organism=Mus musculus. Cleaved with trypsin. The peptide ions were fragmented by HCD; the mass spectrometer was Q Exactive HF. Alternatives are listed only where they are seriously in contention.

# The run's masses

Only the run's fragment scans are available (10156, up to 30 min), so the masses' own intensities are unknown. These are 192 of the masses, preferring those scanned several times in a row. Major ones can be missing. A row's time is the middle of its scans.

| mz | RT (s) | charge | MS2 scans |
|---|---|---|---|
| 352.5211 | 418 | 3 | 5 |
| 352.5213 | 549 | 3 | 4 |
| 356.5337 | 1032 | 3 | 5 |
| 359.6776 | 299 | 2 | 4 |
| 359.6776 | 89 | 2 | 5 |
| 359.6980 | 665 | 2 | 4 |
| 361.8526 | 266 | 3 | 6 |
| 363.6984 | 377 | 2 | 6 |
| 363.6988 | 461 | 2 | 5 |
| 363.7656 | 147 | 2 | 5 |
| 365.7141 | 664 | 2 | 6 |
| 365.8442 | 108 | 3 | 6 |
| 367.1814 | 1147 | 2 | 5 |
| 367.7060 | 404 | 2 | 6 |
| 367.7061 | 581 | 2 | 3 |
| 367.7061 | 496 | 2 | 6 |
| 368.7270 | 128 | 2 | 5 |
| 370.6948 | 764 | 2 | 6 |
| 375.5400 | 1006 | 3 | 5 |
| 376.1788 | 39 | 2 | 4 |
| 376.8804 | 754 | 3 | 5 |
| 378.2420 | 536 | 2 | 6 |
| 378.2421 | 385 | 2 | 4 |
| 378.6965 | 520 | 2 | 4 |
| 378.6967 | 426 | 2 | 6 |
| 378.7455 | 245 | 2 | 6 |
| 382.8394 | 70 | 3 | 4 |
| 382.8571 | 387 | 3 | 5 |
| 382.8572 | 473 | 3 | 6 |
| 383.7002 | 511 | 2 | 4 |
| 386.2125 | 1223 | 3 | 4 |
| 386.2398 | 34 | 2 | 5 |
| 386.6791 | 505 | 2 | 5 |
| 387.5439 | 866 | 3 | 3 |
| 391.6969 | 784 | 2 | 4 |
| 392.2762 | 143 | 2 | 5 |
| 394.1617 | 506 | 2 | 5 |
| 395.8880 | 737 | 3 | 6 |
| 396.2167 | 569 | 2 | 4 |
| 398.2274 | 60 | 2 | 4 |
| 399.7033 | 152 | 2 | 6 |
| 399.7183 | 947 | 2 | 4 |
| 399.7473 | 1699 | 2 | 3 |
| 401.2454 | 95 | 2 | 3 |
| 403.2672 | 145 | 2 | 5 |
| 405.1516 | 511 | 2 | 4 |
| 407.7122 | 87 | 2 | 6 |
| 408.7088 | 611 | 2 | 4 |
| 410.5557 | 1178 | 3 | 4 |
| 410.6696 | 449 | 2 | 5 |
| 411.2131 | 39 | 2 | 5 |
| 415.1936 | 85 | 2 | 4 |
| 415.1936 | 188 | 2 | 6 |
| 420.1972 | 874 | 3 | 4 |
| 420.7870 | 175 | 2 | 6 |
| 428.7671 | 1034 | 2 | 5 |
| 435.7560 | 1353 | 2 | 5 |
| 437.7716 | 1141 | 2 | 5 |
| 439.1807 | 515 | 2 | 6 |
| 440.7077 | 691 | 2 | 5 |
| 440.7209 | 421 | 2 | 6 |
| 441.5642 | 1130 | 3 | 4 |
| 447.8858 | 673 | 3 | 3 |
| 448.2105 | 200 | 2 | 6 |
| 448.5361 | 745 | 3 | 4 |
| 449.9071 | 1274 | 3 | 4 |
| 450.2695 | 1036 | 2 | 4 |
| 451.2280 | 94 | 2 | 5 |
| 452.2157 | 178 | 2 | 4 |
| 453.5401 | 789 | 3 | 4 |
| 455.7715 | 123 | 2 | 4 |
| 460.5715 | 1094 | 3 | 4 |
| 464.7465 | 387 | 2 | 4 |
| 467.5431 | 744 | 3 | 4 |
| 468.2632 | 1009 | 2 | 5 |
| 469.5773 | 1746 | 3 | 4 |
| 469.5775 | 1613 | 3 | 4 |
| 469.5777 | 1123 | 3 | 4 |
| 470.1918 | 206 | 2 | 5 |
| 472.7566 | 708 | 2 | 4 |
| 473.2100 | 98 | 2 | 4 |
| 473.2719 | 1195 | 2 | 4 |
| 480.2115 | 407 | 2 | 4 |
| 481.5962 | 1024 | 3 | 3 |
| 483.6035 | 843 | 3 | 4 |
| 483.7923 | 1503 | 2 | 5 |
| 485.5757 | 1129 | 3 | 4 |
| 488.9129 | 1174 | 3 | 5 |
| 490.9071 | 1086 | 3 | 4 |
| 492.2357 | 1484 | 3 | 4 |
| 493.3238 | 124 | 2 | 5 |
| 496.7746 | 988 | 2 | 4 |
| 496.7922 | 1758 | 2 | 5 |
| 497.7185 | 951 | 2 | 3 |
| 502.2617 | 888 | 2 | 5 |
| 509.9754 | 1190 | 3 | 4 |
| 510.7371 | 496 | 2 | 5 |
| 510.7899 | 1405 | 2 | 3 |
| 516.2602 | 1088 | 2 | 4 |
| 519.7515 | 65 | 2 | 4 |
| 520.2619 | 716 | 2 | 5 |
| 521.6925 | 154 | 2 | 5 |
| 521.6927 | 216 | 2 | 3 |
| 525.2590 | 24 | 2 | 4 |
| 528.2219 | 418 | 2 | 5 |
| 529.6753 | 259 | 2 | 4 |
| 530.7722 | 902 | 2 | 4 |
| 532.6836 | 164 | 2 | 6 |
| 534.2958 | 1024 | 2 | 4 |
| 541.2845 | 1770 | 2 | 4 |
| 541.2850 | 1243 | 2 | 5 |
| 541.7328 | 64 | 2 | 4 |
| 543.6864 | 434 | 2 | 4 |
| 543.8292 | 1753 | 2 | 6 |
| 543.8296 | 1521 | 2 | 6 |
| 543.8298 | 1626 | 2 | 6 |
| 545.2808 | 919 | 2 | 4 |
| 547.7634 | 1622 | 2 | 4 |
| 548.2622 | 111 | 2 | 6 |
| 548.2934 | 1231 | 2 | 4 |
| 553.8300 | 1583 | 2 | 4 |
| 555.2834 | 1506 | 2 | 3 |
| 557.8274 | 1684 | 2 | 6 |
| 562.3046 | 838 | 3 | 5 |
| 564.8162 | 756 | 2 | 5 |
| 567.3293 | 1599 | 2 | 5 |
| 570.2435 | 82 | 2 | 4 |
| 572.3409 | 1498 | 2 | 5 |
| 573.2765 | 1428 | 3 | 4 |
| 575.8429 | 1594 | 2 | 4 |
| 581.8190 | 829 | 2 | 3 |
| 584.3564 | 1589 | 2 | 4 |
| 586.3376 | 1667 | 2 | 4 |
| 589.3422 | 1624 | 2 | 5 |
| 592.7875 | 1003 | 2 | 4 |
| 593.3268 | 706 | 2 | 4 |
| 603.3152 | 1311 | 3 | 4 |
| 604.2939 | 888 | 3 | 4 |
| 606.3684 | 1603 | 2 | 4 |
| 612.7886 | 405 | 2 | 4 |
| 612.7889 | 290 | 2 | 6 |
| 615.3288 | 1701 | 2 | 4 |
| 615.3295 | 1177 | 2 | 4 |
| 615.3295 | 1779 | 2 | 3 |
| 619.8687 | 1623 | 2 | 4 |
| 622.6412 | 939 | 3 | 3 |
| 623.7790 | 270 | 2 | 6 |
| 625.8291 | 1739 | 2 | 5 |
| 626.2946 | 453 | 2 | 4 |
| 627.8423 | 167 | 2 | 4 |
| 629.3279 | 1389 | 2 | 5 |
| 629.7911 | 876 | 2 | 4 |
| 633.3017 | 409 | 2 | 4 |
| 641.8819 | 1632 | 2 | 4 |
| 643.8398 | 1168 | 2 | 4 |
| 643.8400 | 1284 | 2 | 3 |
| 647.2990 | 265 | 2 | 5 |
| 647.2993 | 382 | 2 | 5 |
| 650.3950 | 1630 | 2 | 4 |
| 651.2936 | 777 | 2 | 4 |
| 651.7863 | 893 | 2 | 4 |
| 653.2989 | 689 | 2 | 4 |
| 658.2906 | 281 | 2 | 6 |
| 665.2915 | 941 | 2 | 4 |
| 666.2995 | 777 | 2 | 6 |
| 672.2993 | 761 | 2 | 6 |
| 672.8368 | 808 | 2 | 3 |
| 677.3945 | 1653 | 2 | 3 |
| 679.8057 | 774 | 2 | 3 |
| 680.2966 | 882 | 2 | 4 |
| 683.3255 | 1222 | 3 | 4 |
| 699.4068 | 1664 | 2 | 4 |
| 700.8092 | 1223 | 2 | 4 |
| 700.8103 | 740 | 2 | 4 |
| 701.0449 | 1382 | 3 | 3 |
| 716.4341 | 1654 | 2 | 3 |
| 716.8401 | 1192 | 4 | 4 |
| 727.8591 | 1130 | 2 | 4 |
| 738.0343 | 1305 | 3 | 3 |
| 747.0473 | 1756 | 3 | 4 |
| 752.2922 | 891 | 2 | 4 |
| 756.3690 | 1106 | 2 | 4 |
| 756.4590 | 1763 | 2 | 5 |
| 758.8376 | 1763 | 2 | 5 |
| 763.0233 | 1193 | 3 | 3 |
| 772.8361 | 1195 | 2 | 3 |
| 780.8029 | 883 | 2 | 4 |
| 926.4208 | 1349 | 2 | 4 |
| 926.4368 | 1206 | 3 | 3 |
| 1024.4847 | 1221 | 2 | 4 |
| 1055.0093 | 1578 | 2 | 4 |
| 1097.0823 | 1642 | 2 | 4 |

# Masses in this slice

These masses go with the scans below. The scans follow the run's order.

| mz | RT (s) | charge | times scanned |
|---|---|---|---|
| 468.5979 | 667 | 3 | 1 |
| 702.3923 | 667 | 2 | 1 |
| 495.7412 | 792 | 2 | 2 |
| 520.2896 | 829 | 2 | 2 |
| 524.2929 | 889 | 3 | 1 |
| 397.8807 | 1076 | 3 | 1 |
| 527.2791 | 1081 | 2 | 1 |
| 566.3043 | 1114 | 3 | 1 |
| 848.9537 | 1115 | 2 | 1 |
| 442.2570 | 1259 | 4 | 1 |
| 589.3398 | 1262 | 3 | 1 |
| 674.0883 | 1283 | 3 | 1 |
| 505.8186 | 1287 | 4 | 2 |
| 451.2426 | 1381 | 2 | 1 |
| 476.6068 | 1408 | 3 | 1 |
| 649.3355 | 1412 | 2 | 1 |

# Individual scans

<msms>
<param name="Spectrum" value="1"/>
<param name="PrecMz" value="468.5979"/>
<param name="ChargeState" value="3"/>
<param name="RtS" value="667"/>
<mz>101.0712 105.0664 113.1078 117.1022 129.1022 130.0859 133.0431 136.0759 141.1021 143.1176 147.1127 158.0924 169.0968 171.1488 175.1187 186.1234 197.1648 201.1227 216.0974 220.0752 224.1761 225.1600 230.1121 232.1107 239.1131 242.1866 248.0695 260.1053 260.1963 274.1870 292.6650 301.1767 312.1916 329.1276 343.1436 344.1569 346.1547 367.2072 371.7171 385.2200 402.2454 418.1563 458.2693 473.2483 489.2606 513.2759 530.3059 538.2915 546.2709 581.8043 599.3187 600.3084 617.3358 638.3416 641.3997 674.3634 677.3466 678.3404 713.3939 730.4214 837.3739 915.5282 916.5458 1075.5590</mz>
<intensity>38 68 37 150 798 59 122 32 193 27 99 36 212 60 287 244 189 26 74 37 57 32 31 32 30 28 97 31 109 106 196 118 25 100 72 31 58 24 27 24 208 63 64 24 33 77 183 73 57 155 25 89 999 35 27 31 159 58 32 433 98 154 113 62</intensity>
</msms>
Interpreted peaks:
101.0712  immonium Q
133.0431  immonium C(cam)
158.0924  y1-NH3
175.1187  y1
201.1227  internal LS
216.0974  internal SQ
220.0752  internal SC(+57.02)-CO
224.1761  b2-H2O
225.1600  b2-NH3
242.1866  b2
248.0695  internal SC(+57.02)
274.1870  y2
312.1916  b3-NH3
344.1569  internal SQQ
346.1547  internal C(+57.02)K(+57.02)
385.2200  y3-NH3
402.2454  y3
458.2693  y7²⁺
513.2759  y4-NH3
530.3059  y4
538.2915  y8²⁺
546.2709  internal LSC(+57.02)K(+57.02)
581.8043  y9²⁺
599.3187  y5-H2O
600.3084  y5-NH3
617.3358  y5
638.3416  y10²⁺
674.3634  b5
713.3939  y6-NH3
730.4214  y6
915.5282  y7
1075.5590  y8
Candidates, best first:
1) KLSC(+57.02)K(+57.02)ISQQVR | more likely than not

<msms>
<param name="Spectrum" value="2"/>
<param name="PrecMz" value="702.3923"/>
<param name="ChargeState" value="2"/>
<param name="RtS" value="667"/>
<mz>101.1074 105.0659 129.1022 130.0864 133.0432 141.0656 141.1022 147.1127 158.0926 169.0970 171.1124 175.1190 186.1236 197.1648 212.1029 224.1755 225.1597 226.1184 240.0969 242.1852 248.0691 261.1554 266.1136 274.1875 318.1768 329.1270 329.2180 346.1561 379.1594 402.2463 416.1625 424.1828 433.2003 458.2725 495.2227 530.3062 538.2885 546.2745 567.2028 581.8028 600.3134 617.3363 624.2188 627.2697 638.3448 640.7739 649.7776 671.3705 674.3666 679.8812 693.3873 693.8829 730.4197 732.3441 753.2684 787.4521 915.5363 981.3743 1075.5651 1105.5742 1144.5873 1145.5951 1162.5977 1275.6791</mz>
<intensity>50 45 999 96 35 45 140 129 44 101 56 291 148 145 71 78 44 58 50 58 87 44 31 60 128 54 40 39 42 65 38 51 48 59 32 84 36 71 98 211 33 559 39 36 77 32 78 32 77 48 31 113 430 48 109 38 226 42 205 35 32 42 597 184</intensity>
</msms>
Interpreted peaks:
101.1074  a1
133.0432  immonium C(cam)
158.0926  y1-NH3
175.1190  y1
224.1755  b2-H2O
225.1597  b2-NH3
242.1852  b2
248.0691  internal SC(+57.02)
274.1875  y2
329.2180  b3
346.1561  internal C(+57.02)K(+57.02)
402.2463  y3
458.2725  y7²⁺
530.3062  y4
538.2885  y8²⁺
581.8028  y9²⁺
600.3134  y5-NH3
617.3363  y5
638.3448  y10²⁺
674.3666  b5
693.3873  prec-H2O²⁺
693.8829  prec-NH3²⁺
730.4197  y6
787.4521  b6
915.5363  y7
1075.5651  y8
1144.5873  y9-H2O
1145.5951  y9-H2O 13C
1162.5977  y9
1275.6791  y10
Candidates, best first:
1) KLSC(+57.02)K(+57.02)ISQQVR | more likely than not

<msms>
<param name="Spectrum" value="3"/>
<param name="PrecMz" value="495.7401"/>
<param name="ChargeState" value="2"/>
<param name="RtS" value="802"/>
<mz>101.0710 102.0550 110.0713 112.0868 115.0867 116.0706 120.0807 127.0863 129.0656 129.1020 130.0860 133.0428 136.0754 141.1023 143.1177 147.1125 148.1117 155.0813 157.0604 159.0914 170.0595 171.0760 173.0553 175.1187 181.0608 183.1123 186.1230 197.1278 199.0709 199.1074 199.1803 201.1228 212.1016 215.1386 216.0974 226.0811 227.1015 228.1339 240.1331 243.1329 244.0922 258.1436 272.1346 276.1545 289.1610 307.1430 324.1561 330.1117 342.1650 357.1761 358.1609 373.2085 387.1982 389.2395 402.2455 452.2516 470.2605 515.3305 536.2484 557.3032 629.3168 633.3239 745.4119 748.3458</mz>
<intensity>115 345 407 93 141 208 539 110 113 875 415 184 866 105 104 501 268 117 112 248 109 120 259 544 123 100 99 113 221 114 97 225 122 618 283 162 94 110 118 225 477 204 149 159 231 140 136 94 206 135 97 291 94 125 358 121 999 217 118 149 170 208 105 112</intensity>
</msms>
Interpreted peaks:
102.0550  immonium E
129.1020  y1-H2O
130.0860  y1-NH3
136.0754  immonium Y
147.1125  y1
215.1386  a2
243.1329  b2
258.1436  y2-H2O
276.1545  y2
324.1561  internal PPE
358.1609  b3
373.2085  y3
452.2516  y4-H2O
470.2605  y4
633.3239  y5
748.3458  y6
Candidates, best first:
1) LEDYPPEK | almost certain

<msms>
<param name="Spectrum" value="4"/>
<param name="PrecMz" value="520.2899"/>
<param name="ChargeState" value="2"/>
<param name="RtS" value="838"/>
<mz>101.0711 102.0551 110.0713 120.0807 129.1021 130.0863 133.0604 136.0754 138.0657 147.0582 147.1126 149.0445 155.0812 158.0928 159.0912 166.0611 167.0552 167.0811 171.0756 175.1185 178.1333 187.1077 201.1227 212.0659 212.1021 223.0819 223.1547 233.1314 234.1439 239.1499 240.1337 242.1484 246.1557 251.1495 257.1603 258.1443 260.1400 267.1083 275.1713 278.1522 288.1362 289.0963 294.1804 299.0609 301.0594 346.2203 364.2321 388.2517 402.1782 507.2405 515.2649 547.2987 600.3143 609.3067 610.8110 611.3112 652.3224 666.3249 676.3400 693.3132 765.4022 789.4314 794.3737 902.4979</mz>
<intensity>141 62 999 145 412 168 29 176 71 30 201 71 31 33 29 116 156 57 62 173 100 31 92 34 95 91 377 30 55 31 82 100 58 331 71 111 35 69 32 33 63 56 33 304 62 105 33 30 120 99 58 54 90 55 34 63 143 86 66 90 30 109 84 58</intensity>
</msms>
Interpreted peaks:
101.0711  immonium Q
110.0713  immonium H
129.1021  y1-H2O
130.0863  y1-NH3
147.1126  y1
223.1547  a2
242.1484  internal LQ
251.1495  b2
257.1603  y2-H2O
258.1443  y2-NH3
260.1400  internal LC(+71.04)-CO
275.1713  y2
288.1362  internal LC(+71.04)
289.0963  internal C(+71.04)N
346.2203  b3-H2O
364.2321  b3
388.2517  y3
402.1782  internal LC(+71.04)N
515.2649  internal LLC(+71.04)N
652.3224  b5
676.3400  y5
765.4022  b6
789.4314  y6
902.4979  y7
Candidates, best first:
1) HLLC(+71.04)NLQK | more likely than not

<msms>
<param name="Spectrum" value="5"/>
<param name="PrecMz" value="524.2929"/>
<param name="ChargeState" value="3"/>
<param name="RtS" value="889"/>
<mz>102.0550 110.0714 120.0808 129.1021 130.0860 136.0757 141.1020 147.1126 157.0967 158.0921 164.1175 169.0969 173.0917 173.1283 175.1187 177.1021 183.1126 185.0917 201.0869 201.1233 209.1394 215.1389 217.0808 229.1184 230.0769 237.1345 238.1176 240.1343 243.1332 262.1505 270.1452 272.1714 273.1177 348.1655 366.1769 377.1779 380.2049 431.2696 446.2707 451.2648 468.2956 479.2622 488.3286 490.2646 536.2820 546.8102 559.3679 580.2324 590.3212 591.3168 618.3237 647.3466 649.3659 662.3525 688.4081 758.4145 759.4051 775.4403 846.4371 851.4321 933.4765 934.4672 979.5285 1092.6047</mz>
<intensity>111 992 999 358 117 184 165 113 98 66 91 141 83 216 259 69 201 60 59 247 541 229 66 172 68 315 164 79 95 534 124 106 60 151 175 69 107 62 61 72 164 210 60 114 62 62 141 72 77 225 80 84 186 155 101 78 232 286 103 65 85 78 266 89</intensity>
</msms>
Interpreted peaks:
102.0550  immonium E
110.0714  immonium H
120.0808  immonium F
129.1021  y1-H2O
130.0860  y1-NH3
147.1126  y1
173.0917  internal EA-CO
201.0869  internal EA
201.1233  internal VE-CO
209.1394  a2
215.1389  internal EI-CO
217.0808  internal SE
229.1184  internal VE
237.1345  b2
240.1343  b4²⁺
243.1332  internal EI
348.1655  b3-H2O
366.1769  b3
451.2648  a4
479.2622  b4
488.3286  y3
490.2646  y8²⁺
546.8102  y9²⁺
559.3679  y4
649.3659  b6
688.4081  y5
758.4145  y6-NH3
775.4403  y6
979.5285  y8
1092.6047  y9
Candidates, best first:
1) HVEILGFSEAK(+57.02)RK | more likely than not

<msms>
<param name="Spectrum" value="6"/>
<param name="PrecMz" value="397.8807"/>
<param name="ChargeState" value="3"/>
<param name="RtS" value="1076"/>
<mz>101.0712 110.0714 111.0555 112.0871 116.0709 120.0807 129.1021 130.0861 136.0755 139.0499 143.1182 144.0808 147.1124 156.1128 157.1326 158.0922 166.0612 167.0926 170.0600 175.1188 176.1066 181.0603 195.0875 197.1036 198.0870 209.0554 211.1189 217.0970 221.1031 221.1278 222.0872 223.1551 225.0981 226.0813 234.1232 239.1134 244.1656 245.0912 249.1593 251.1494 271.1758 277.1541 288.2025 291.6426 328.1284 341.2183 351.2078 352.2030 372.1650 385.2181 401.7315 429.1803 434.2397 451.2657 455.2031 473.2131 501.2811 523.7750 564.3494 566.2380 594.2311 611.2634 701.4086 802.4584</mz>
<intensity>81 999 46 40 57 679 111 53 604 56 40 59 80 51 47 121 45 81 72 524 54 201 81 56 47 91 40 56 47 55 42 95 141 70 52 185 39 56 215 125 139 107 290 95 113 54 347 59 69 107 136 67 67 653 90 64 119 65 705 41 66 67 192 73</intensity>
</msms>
Interpreted peaks:
101.0712  a1
110.0714  immonium H
112.0871  immonium R-NH3
120.0807  immonium F
136.0755  immonium Y
158.0922  y1-NH3
175.1188  y1
211.1189  internal TH-CO
221.1031  internal TH-H2O
223.1551  internal HL-CO
225.0981  b2-H2O
226.0813  b2-NH3
239.1134  internal TH
249.1593  internal LY-CO
251.1494  internal HL
271.1758  y2-NH3
277.1541  internal LY
288.2025  y2
351.2078  y5²⁺
372.1650  b3-H2O
401.7315  y6²⁺
434.2397  y3-NH3
451.2657  y3
473.2131  b4-H2O
523.7750  y8-NH3²⁺
564.3494  y4
701.4086  y5
802.4584  y6
Candidates, best first:
1) QNFTHLYLR | almost certain

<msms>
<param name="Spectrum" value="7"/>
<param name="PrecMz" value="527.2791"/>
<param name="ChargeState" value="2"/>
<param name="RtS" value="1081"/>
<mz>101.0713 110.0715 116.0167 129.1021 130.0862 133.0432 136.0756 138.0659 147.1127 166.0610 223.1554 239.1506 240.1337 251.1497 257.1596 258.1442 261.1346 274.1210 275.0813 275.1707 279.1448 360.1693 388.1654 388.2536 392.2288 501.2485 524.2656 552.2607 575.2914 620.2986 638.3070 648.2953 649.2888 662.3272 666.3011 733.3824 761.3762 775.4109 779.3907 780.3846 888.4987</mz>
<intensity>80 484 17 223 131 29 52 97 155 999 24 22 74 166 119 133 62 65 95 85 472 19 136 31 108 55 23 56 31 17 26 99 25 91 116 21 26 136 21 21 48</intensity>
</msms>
Interpreted peaks:
101.0713  immonium Q
110.0715  immonium H
129.1021  y1-H2O
130.0862  y1-NH3
133.0432  immonium C(cam)
138.0659  a1
147.1127  y1
166.0610  b1
251.1497  a2
257.1596  y2-H2O
258.1442  y2-NH3
261.1346  b2-H2O
274.1210  internal LC(+57.02)
275.0813  internal C(+57.02)N
275.1707  y2
279.1448  b2
388.1654  internal LC(+57.02)N
388.2536  y3
392.2288  b3
501.2485  internal LLC(+57.02)N
524.2656  a4
552.2607  b4
638.3070  a5
648.2953  b5-H2O
662.3272  y5
666.3011  b5
761.3762  b6-H2O
775.4109  y6
779.3907  b6
888.4987  y7
Candidates, best first:
1) (+27.99)-HLLC(+57.02)NLQK | highly likely

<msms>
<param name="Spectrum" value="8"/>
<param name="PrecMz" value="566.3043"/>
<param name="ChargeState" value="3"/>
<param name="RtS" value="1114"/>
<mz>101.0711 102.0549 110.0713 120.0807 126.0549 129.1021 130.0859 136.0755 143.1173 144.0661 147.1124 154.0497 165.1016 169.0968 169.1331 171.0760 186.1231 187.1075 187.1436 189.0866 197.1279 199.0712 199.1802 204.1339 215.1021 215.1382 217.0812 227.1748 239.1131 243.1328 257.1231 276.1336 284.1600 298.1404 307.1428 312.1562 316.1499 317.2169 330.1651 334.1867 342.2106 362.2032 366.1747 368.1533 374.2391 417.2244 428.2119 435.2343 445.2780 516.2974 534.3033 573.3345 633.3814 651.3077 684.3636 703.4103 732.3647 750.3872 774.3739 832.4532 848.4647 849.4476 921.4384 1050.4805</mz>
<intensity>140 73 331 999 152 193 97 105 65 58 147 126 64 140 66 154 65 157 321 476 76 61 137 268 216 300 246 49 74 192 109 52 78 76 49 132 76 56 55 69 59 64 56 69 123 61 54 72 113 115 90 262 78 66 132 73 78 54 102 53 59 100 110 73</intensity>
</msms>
Interpreted peaks:
101.0711  immonium Q
102.0549  immonium E
110.0713  immonium H
120.0807  immonium F
129.1021  y1-H2O
130.0859  y1-NH3
147.1124  y1
169.1331  internal PV-CO
186.1231  y2-H2O
187.1075  y2-NH3
189.0866  a2
197.1279  internal PV
199.0712  b2-H2O
204.1339  y2
217.0812  b2
239.1131  internal HT
257.1231  internal QGA
276.1336  internal FQ
317.2169  y3
334.1867  internal PVH
374.2391  y4
435.2343  internal PVHT
445.2780  y5
534.3033  internal PVHTV
573.3345  y7
651.3077  b6
684.3636  y8-NH3
732.3647  b7-H2O
848.4647  y9
849.4476  b8
Candidates, best first:
1) SEPVHTVVFQGAAGIGK | almost certain

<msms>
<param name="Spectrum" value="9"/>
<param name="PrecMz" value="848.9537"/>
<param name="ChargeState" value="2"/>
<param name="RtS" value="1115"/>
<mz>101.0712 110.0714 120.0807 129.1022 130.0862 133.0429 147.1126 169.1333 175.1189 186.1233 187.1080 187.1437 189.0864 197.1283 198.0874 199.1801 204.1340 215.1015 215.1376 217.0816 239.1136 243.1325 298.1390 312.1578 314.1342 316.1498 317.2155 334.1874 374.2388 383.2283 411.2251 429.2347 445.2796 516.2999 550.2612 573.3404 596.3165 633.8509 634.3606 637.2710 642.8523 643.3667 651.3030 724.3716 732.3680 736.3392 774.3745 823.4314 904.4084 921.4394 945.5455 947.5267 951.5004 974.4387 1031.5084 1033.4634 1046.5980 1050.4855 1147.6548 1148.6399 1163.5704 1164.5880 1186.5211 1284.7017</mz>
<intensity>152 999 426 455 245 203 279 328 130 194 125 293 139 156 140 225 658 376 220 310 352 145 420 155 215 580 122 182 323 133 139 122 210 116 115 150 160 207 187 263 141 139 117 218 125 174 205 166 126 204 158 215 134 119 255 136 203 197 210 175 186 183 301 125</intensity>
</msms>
The same neutral mass as scan 8, in a different charge state and at about the same time. The peaks in common include that scan's b2, b6, y1, y2, y3, y4, y5 and y7.
Interpreted peaks:
101.0712  immonium Q
110.0714  immonium H
120.0807  immonium F
129.1022  y1-H2O
130.0862  y1-NH3
147.1126  y1
169.1333  internal PV-CO
186.1233  y2-H2O
187.1080  y2-NH3
189.0864  a2
197.1283  internal PV
204.1340  y2
217.0816  b2
239.1136  internal HT
314.1342  b3
317.2155  y3
334.1874  internal PVH
374.2388  y4
445.2796  y5
550.2612  b5
573.3404  y7
633.8509  y13-H2O²⁺
642.8523  y13²⁺
651.3030  b6
732.3680  b7-H2O
947.5267  y10
1046.5980  y11
1147.6548  y12
1163.5704  b11-H2O
1284.7017  y13
Candidates, best first:
1) SEPVHTVVFQGAAGIGK | almost certain

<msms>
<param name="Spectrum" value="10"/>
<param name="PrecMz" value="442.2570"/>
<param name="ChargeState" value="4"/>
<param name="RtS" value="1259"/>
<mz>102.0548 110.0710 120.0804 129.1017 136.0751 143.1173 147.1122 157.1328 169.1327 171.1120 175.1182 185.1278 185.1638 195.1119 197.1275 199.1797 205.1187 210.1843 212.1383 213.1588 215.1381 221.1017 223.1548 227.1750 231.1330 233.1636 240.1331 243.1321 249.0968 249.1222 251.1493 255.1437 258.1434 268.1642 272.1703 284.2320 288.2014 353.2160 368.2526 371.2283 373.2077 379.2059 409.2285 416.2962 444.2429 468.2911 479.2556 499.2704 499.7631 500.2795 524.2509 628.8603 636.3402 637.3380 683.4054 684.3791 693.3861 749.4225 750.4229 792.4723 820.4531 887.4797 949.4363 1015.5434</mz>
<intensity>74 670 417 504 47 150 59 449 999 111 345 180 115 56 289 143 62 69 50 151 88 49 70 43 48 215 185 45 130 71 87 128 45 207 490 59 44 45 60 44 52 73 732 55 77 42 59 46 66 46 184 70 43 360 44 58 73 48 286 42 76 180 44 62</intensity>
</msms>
Interpreted peaks:
102.0548  immonium E
110.0710  immonium H
143.1173  internal VA-CO
157.1328  internal AL-CO
169.1327  a2
171.1120  internal VA
175.1182  y1
185.1278  internal AL
197.1275  b2
199.1797  internal LL-CO
205.1187  y3²⁺
215.1381  internal LE-CO
223.1548  internal HL-CO
227.1750  internal LL
240.1331  internal EK-H2O
243.1321  internal LE
251.1493  internal HL
255.1437  y2-NH3
258.1434  internal EK
268.1642  b3
272.1703  y2
353.2160  internal LEK-H2O
371.2283  internal LEK
379.2059  internal LQH
409.2285  y3
444.2429  y7²⁺
479.2556  internal HLLD
499.2704  y8-H2O²⁺
499.7631  y8-NH3²⁺
524.2509  y4
628.8603  y10²⁺
637.3380  y5
684.3791  y11-H2O²⁺
693.3861  y11²⁺
750.4229  y6
887.4797  y7
1015.5434  y8
Candidates, best first:
1) PVALEKLQHLLDHPR | almost certain

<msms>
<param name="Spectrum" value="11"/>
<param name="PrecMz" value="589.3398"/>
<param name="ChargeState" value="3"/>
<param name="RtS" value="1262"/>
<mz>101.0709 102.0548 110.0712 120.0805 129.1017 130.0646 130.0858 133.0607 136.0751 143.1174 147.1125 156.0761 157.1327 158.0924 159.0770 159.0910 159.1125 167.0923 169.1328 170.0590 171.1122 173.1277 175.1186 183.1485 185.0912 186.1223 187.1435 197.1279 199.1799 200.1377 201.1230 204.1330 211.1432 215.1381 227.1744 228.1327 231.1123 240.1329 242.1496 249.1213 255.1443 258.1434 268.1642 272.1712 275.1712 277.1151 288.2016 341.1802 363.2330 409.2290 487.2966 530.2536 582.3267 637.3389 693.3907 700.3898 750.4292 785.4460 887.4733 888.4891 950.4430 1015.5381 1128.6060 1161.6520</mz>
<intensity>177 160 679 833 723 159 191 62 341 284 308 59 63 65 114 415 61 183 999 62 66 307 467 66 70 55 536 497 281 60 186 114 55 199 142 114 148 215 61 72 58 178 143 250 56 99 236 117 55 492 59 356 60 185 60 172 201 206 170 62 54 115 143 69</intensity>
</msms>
The same neutral mass as scan 10, in a different charge state and at about the same time. Recurring here: scan 10's y1, y2, y3, y5, y6, y7, y8 and y11²⁺.
Interpreted peaks:
101.0709  immonium Q
102.0548  immonium E
110.0712  immonium H
158.0924  y1-NH3
169.1328  a2
175.1186  y1
197.1279  b2
255.1443  y2-NH3
268.1642  b3
272.1712  y2
363.2330  b4-H2O
409.2290  y3
637.3389  y5
693.3907  y11²⁺
750.4292  y6
785.4460  y13²⁺
887.4733  y7
1015.5381  y8
Candidates, best first:
1) PVALEKLQHLLDHPR | almost certain

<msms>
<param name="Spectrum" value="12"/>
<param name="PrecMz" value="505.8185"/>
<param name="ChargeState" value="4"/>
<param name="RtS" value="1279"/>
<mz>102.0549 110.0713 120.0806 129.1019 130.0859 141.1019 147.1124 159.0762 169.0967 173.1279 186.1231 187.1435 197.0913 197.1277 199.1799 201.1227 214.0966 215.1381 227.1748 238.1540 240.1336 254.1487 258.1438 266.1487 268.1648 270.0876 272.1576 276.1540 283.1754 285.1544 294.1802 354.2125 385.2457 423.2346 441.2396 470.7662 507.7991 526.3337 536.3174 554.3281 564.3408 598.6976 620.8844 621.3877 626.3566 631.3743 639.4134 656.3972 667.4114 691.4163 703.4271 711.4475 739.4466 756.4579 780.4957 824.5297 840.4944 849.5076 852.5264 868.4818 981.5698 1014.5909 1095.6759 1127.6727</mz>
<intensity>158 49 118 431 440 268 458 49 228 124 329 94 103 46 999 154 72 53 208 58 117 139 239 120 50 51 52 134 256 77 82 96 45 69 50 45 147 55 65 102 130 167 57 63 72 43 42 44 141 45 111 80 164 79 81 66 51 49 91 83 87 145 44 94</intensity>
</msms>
Interpreted peaks:
102.0549  immonium E
129.1019  y1-H2O
130.0859  y1-NH3
147.1124  y1
159.0762  internal AS
173.1279  internal SL-CO
187.1435  internal IT-CO
197.1277  internal PV
199.1799  a2
201.1227  internal SL
215.1381  internal IT
227.1748  b2
254.1487  internal ASL-H2O
258.1438  y2-H2O
268.1648  internal PVA
272.1576  internal ASL
276.1540  y2
283.1754  internal PK(+57.02)
354.2125  internal PK(+57.02)A
385.2457  internal ASLL
507.7991  y9²⁺
554.3281  internal PK(+57.02)ASL
564.3408  y10²⁺
598.6976  y16³⁺
620.8844  y11²⁺
621.3877  y11²⁺ 13C
639.4134  a6
656.3972  y6
667.4114  b6
756.4579  y14²⁺
780.4957  b7
1014.5909  y9
1127.6727  y10
Candidates, best first:
1) LLPK(+57.02)ASLLITTRPVALEK | more likely than not

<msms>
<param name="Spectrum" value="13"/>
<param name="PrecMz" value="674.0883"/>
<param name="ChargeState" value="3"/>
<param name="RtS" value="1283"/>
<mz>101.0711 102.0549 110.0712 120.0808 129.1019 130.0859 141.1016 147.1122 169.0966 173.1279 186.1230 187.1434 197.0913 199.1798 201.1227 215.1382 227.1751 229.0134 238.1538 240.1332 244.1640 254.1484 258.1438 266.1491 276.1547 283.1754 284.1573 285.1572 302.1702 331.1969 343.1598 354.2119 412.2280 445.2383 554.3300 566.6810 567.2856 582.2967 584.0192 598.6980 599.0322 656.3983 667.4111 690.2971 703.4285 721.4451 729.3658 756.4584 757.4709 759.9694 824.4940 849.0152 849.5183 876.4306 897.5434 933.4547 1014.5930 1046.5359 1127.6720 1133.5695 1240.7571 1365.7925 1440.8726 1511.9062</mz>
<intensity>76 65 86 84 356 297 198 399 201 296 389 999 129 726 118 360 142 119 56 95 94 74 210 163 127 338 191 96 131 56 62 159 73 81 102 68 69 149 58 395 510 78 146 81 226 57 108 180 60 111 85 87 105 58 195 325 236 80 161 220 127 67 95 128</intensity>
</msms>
Interpreted peaks:
102.0549  immonium E
129.1019  y1-H2O
130.0859  y1-NH3
147.1122  y1
199.1798  a2
227.1751  b2
258.1438  y2-H2O
276.1547  y2
354.2119  internal PK(+57.02)A
554.3300  internal PK(+57.02)ASL
598.6980  y16³⁺
599.0322  y16³⁺ 13C
656.3983  y6
667.4111  b6
756.4584  y14²⁺
849.0152  y15²⁺
849.5183  y15²⁺ 13C
897.5434  y16²⁺
1014.5930  y9
1127.6720  y10
1240.7571  y11
1440.8726  y13
1511.9062  y14
Candidates, best first:
1) LLPK(+57.02)ASLLITTRPVALEK | highly likely

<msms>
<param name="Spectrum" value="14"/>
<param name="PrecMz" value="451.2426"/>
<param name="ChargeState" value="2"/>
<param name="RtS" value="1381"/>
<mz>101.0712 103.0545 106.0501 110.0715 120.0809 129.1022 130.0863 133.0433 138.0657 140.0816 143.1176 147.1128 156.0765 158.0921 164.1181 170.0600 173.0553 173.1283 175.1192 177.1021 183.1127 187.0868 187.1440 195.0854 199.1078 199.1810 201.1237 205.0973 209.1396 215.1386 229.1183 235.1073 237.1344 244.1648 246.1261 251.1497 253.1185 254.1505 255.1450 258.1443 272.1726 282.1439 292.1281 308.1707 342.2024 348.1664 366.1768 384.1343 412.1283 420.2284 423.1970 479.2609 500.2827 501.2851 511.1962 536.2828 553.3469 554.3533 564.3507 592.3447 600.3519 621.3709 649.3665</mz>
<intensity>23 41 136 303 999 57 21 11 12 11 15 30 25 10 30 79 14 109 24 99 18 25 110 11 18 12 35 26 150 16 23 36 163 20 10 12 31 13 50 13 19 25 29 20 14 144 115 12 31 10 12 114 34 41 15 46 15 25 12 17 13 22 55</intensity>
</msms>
Interpreted peaks:
106.0501  y1
110.0715  immonium H
120.0809  immonium F
177.1021  internal GF-CO
201.1237  internal VE-CO
205.0973  internal GF
209.1396  a2
229.1183  internal VE
235.1073  y2-H2O
237.1344  b2
253.1185  y2
292.1281  y3-H2O
342.2024  internal VEI
348.1664  b3-H2O
366.1768  b3
479.2609  b4
564.3507  a5
592.3447  b5
621.3709  a6
649.3665  b6
Candidates, best first:
1) HVEILGFS | almost certain

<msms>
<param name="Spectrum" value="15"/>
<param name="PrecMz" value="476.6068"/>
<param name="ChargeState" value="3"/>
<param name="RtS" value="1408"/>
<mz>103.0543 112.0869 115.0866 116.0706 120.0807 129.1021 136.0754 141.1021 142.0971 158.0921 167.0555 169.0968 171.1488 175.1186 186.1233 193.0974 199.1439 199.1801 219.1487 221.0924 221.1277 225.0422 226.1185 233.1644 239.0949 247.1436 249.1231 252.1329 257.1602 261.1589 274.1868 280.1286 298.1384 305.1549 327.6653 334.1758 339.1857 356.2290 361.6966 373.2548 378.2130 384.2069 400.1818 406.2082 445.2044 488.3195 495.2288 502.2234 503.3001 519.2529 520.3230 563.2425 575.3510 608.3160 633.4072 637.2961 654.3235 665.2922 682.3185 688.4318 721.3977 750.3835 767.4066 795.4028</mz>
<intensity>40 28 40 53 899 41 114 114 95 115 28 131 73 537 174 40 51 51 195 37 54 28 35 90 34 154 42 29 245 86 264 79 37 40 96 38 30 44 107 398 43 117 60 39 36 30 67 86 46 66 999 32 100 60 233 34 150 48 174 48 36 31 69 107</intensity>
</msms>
Interpreted peaks:
112.0869  immonium R-NH3
120.0807  immonium F
136.0754  immonium Y
158.0921  y1-NH3
171.1488  internal VV-CO
175.1186  y1
193.0974  internal GY-CO
199.1439  internal VV
219.1487  internal FV-CO
221.0924  internal GY
233.1644  internal IF-CO
247.1436  internal FV
249.1231  a2
257.1602  y2-NH3
261.1589  internal IF
274.1868  y2
334.1758  internal GYL
356.2290  y3-NH3
373.2548  y3
406.2082  internal K(+57.02)GY
445.2044  b3-NH3
502.2234  b4-NH3
503.3001  y4-NH3
519.2529  b4
520.3230  y4
633.4072  y5
654.3235  a5
665.2922  b5-NH3
682.3185  b5
767.4066  a6
795.4028  b6
Candidates, best first:
1) FEK(+57.02)GYLIFVVR | about even
2) FE(+57.02)KGYLIFVVR | less likely
Same sequence; the site is what is uncertain.

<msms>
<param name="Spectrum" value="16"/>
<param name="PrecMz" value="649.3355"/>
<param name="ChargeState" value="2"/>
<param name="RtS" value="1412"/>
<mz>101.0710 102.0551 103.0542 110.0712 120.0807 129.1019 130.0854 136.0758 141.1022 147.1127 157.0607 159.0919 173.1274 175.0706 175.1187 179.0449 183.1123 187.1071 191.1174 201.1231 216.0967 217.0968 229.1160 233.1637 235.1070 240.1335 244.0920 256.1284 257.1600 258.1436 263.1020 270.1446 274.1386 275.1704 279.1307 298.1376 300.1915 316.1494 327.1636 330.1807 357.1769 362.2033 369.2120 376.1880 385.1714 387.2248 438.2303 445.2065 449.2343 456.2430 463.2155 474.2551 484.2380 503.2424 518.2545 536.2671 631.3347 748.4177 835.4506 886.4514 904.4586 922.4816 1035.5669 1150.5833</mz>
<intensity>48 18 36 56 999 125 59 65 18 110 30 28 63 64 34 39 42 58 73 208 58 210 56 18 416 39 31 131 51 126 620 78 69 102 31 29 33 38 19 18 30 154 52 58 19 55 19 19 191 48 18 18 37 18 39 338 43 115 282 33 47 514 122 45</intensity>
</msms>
Interpreted peaks:
101.0710  immonium Q
120.0807  immonium F
129.1019  y1-H2O
130.0854  y1-NH3
147.1127  y1
157.0607  internal SS-H2O
173.1274  internal IS-CO
175.0706  internal SS
183.1123  internal IS-H2O
187.1071  internal SV
201.1231  internal IS
216.0967  internal SQ
229.1160  internal DI
235.1070  a2
256.1284  internal SSV-H2O
257.1600  y2-H2O
258.1436  y2-NH3
263.1020  b2
274.1386  internal SSV
275.1704  y2
298.1376  internal DIS-H2O
300.1915  internal SVL
316.1494  internal DIS
362.2033  y3
376.1880  b3
387.2248  internal ISSV
445.2065  b4-H2O
449.2343  y4
463.2155  b4
518.2545  y5-H2O
536.2671  y5
631.3347  y6-H2O
748.4177  y7
835.4506  y8
922.4816  y9
1035.5669  y10
1150.5833  y11
Candidates, best first:
1) FDISSVLSSSQK | almost certain

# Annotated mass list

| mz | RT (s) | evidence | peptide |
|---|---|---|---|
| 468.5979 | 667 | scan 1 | KLSC(+57.02)K(+57.02)ISQQVR (uncertain) |
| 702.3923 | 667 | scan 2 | KLSC(+57.02)K(+57.02)ISQQVR (uncertain) |
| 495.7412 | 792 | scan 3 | LEDYPPEK |
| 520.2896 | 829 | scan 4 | HLLC(+71.04)NLQK (uncertain) |
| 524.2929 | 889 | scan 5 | HVEILGFSEAK(+57.02)RK (uncertain) |
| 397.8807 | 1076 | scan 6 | QNFTHLYLR |
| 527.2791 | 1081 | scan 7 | (+27.99)-HLLC(+57.02)NLQK |
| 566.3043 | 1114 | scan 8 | SEPVHTVVFQGAAGIGK |
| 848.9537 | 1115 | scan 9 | SEPVHTVVFQGAAGIGK |
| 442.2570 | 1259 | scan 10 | PVALEKLQHLLDHPR |
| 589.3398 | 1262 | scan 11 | PVALEKLQHLLDHPR |
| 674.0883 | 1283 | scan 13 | LLPK(+57.02)ASLLITTRPVALEK |
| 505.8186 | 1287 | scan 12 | LLPK(+57.02)ASLLITTRPVALEK (uncertain) |
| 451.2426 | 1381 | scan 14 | HVEILGFS |
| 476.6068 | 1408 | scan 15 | FEK(+57.02)GYLIFVVR (only a guess) |
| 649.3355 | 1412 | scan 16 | FDISSVLSSSQK |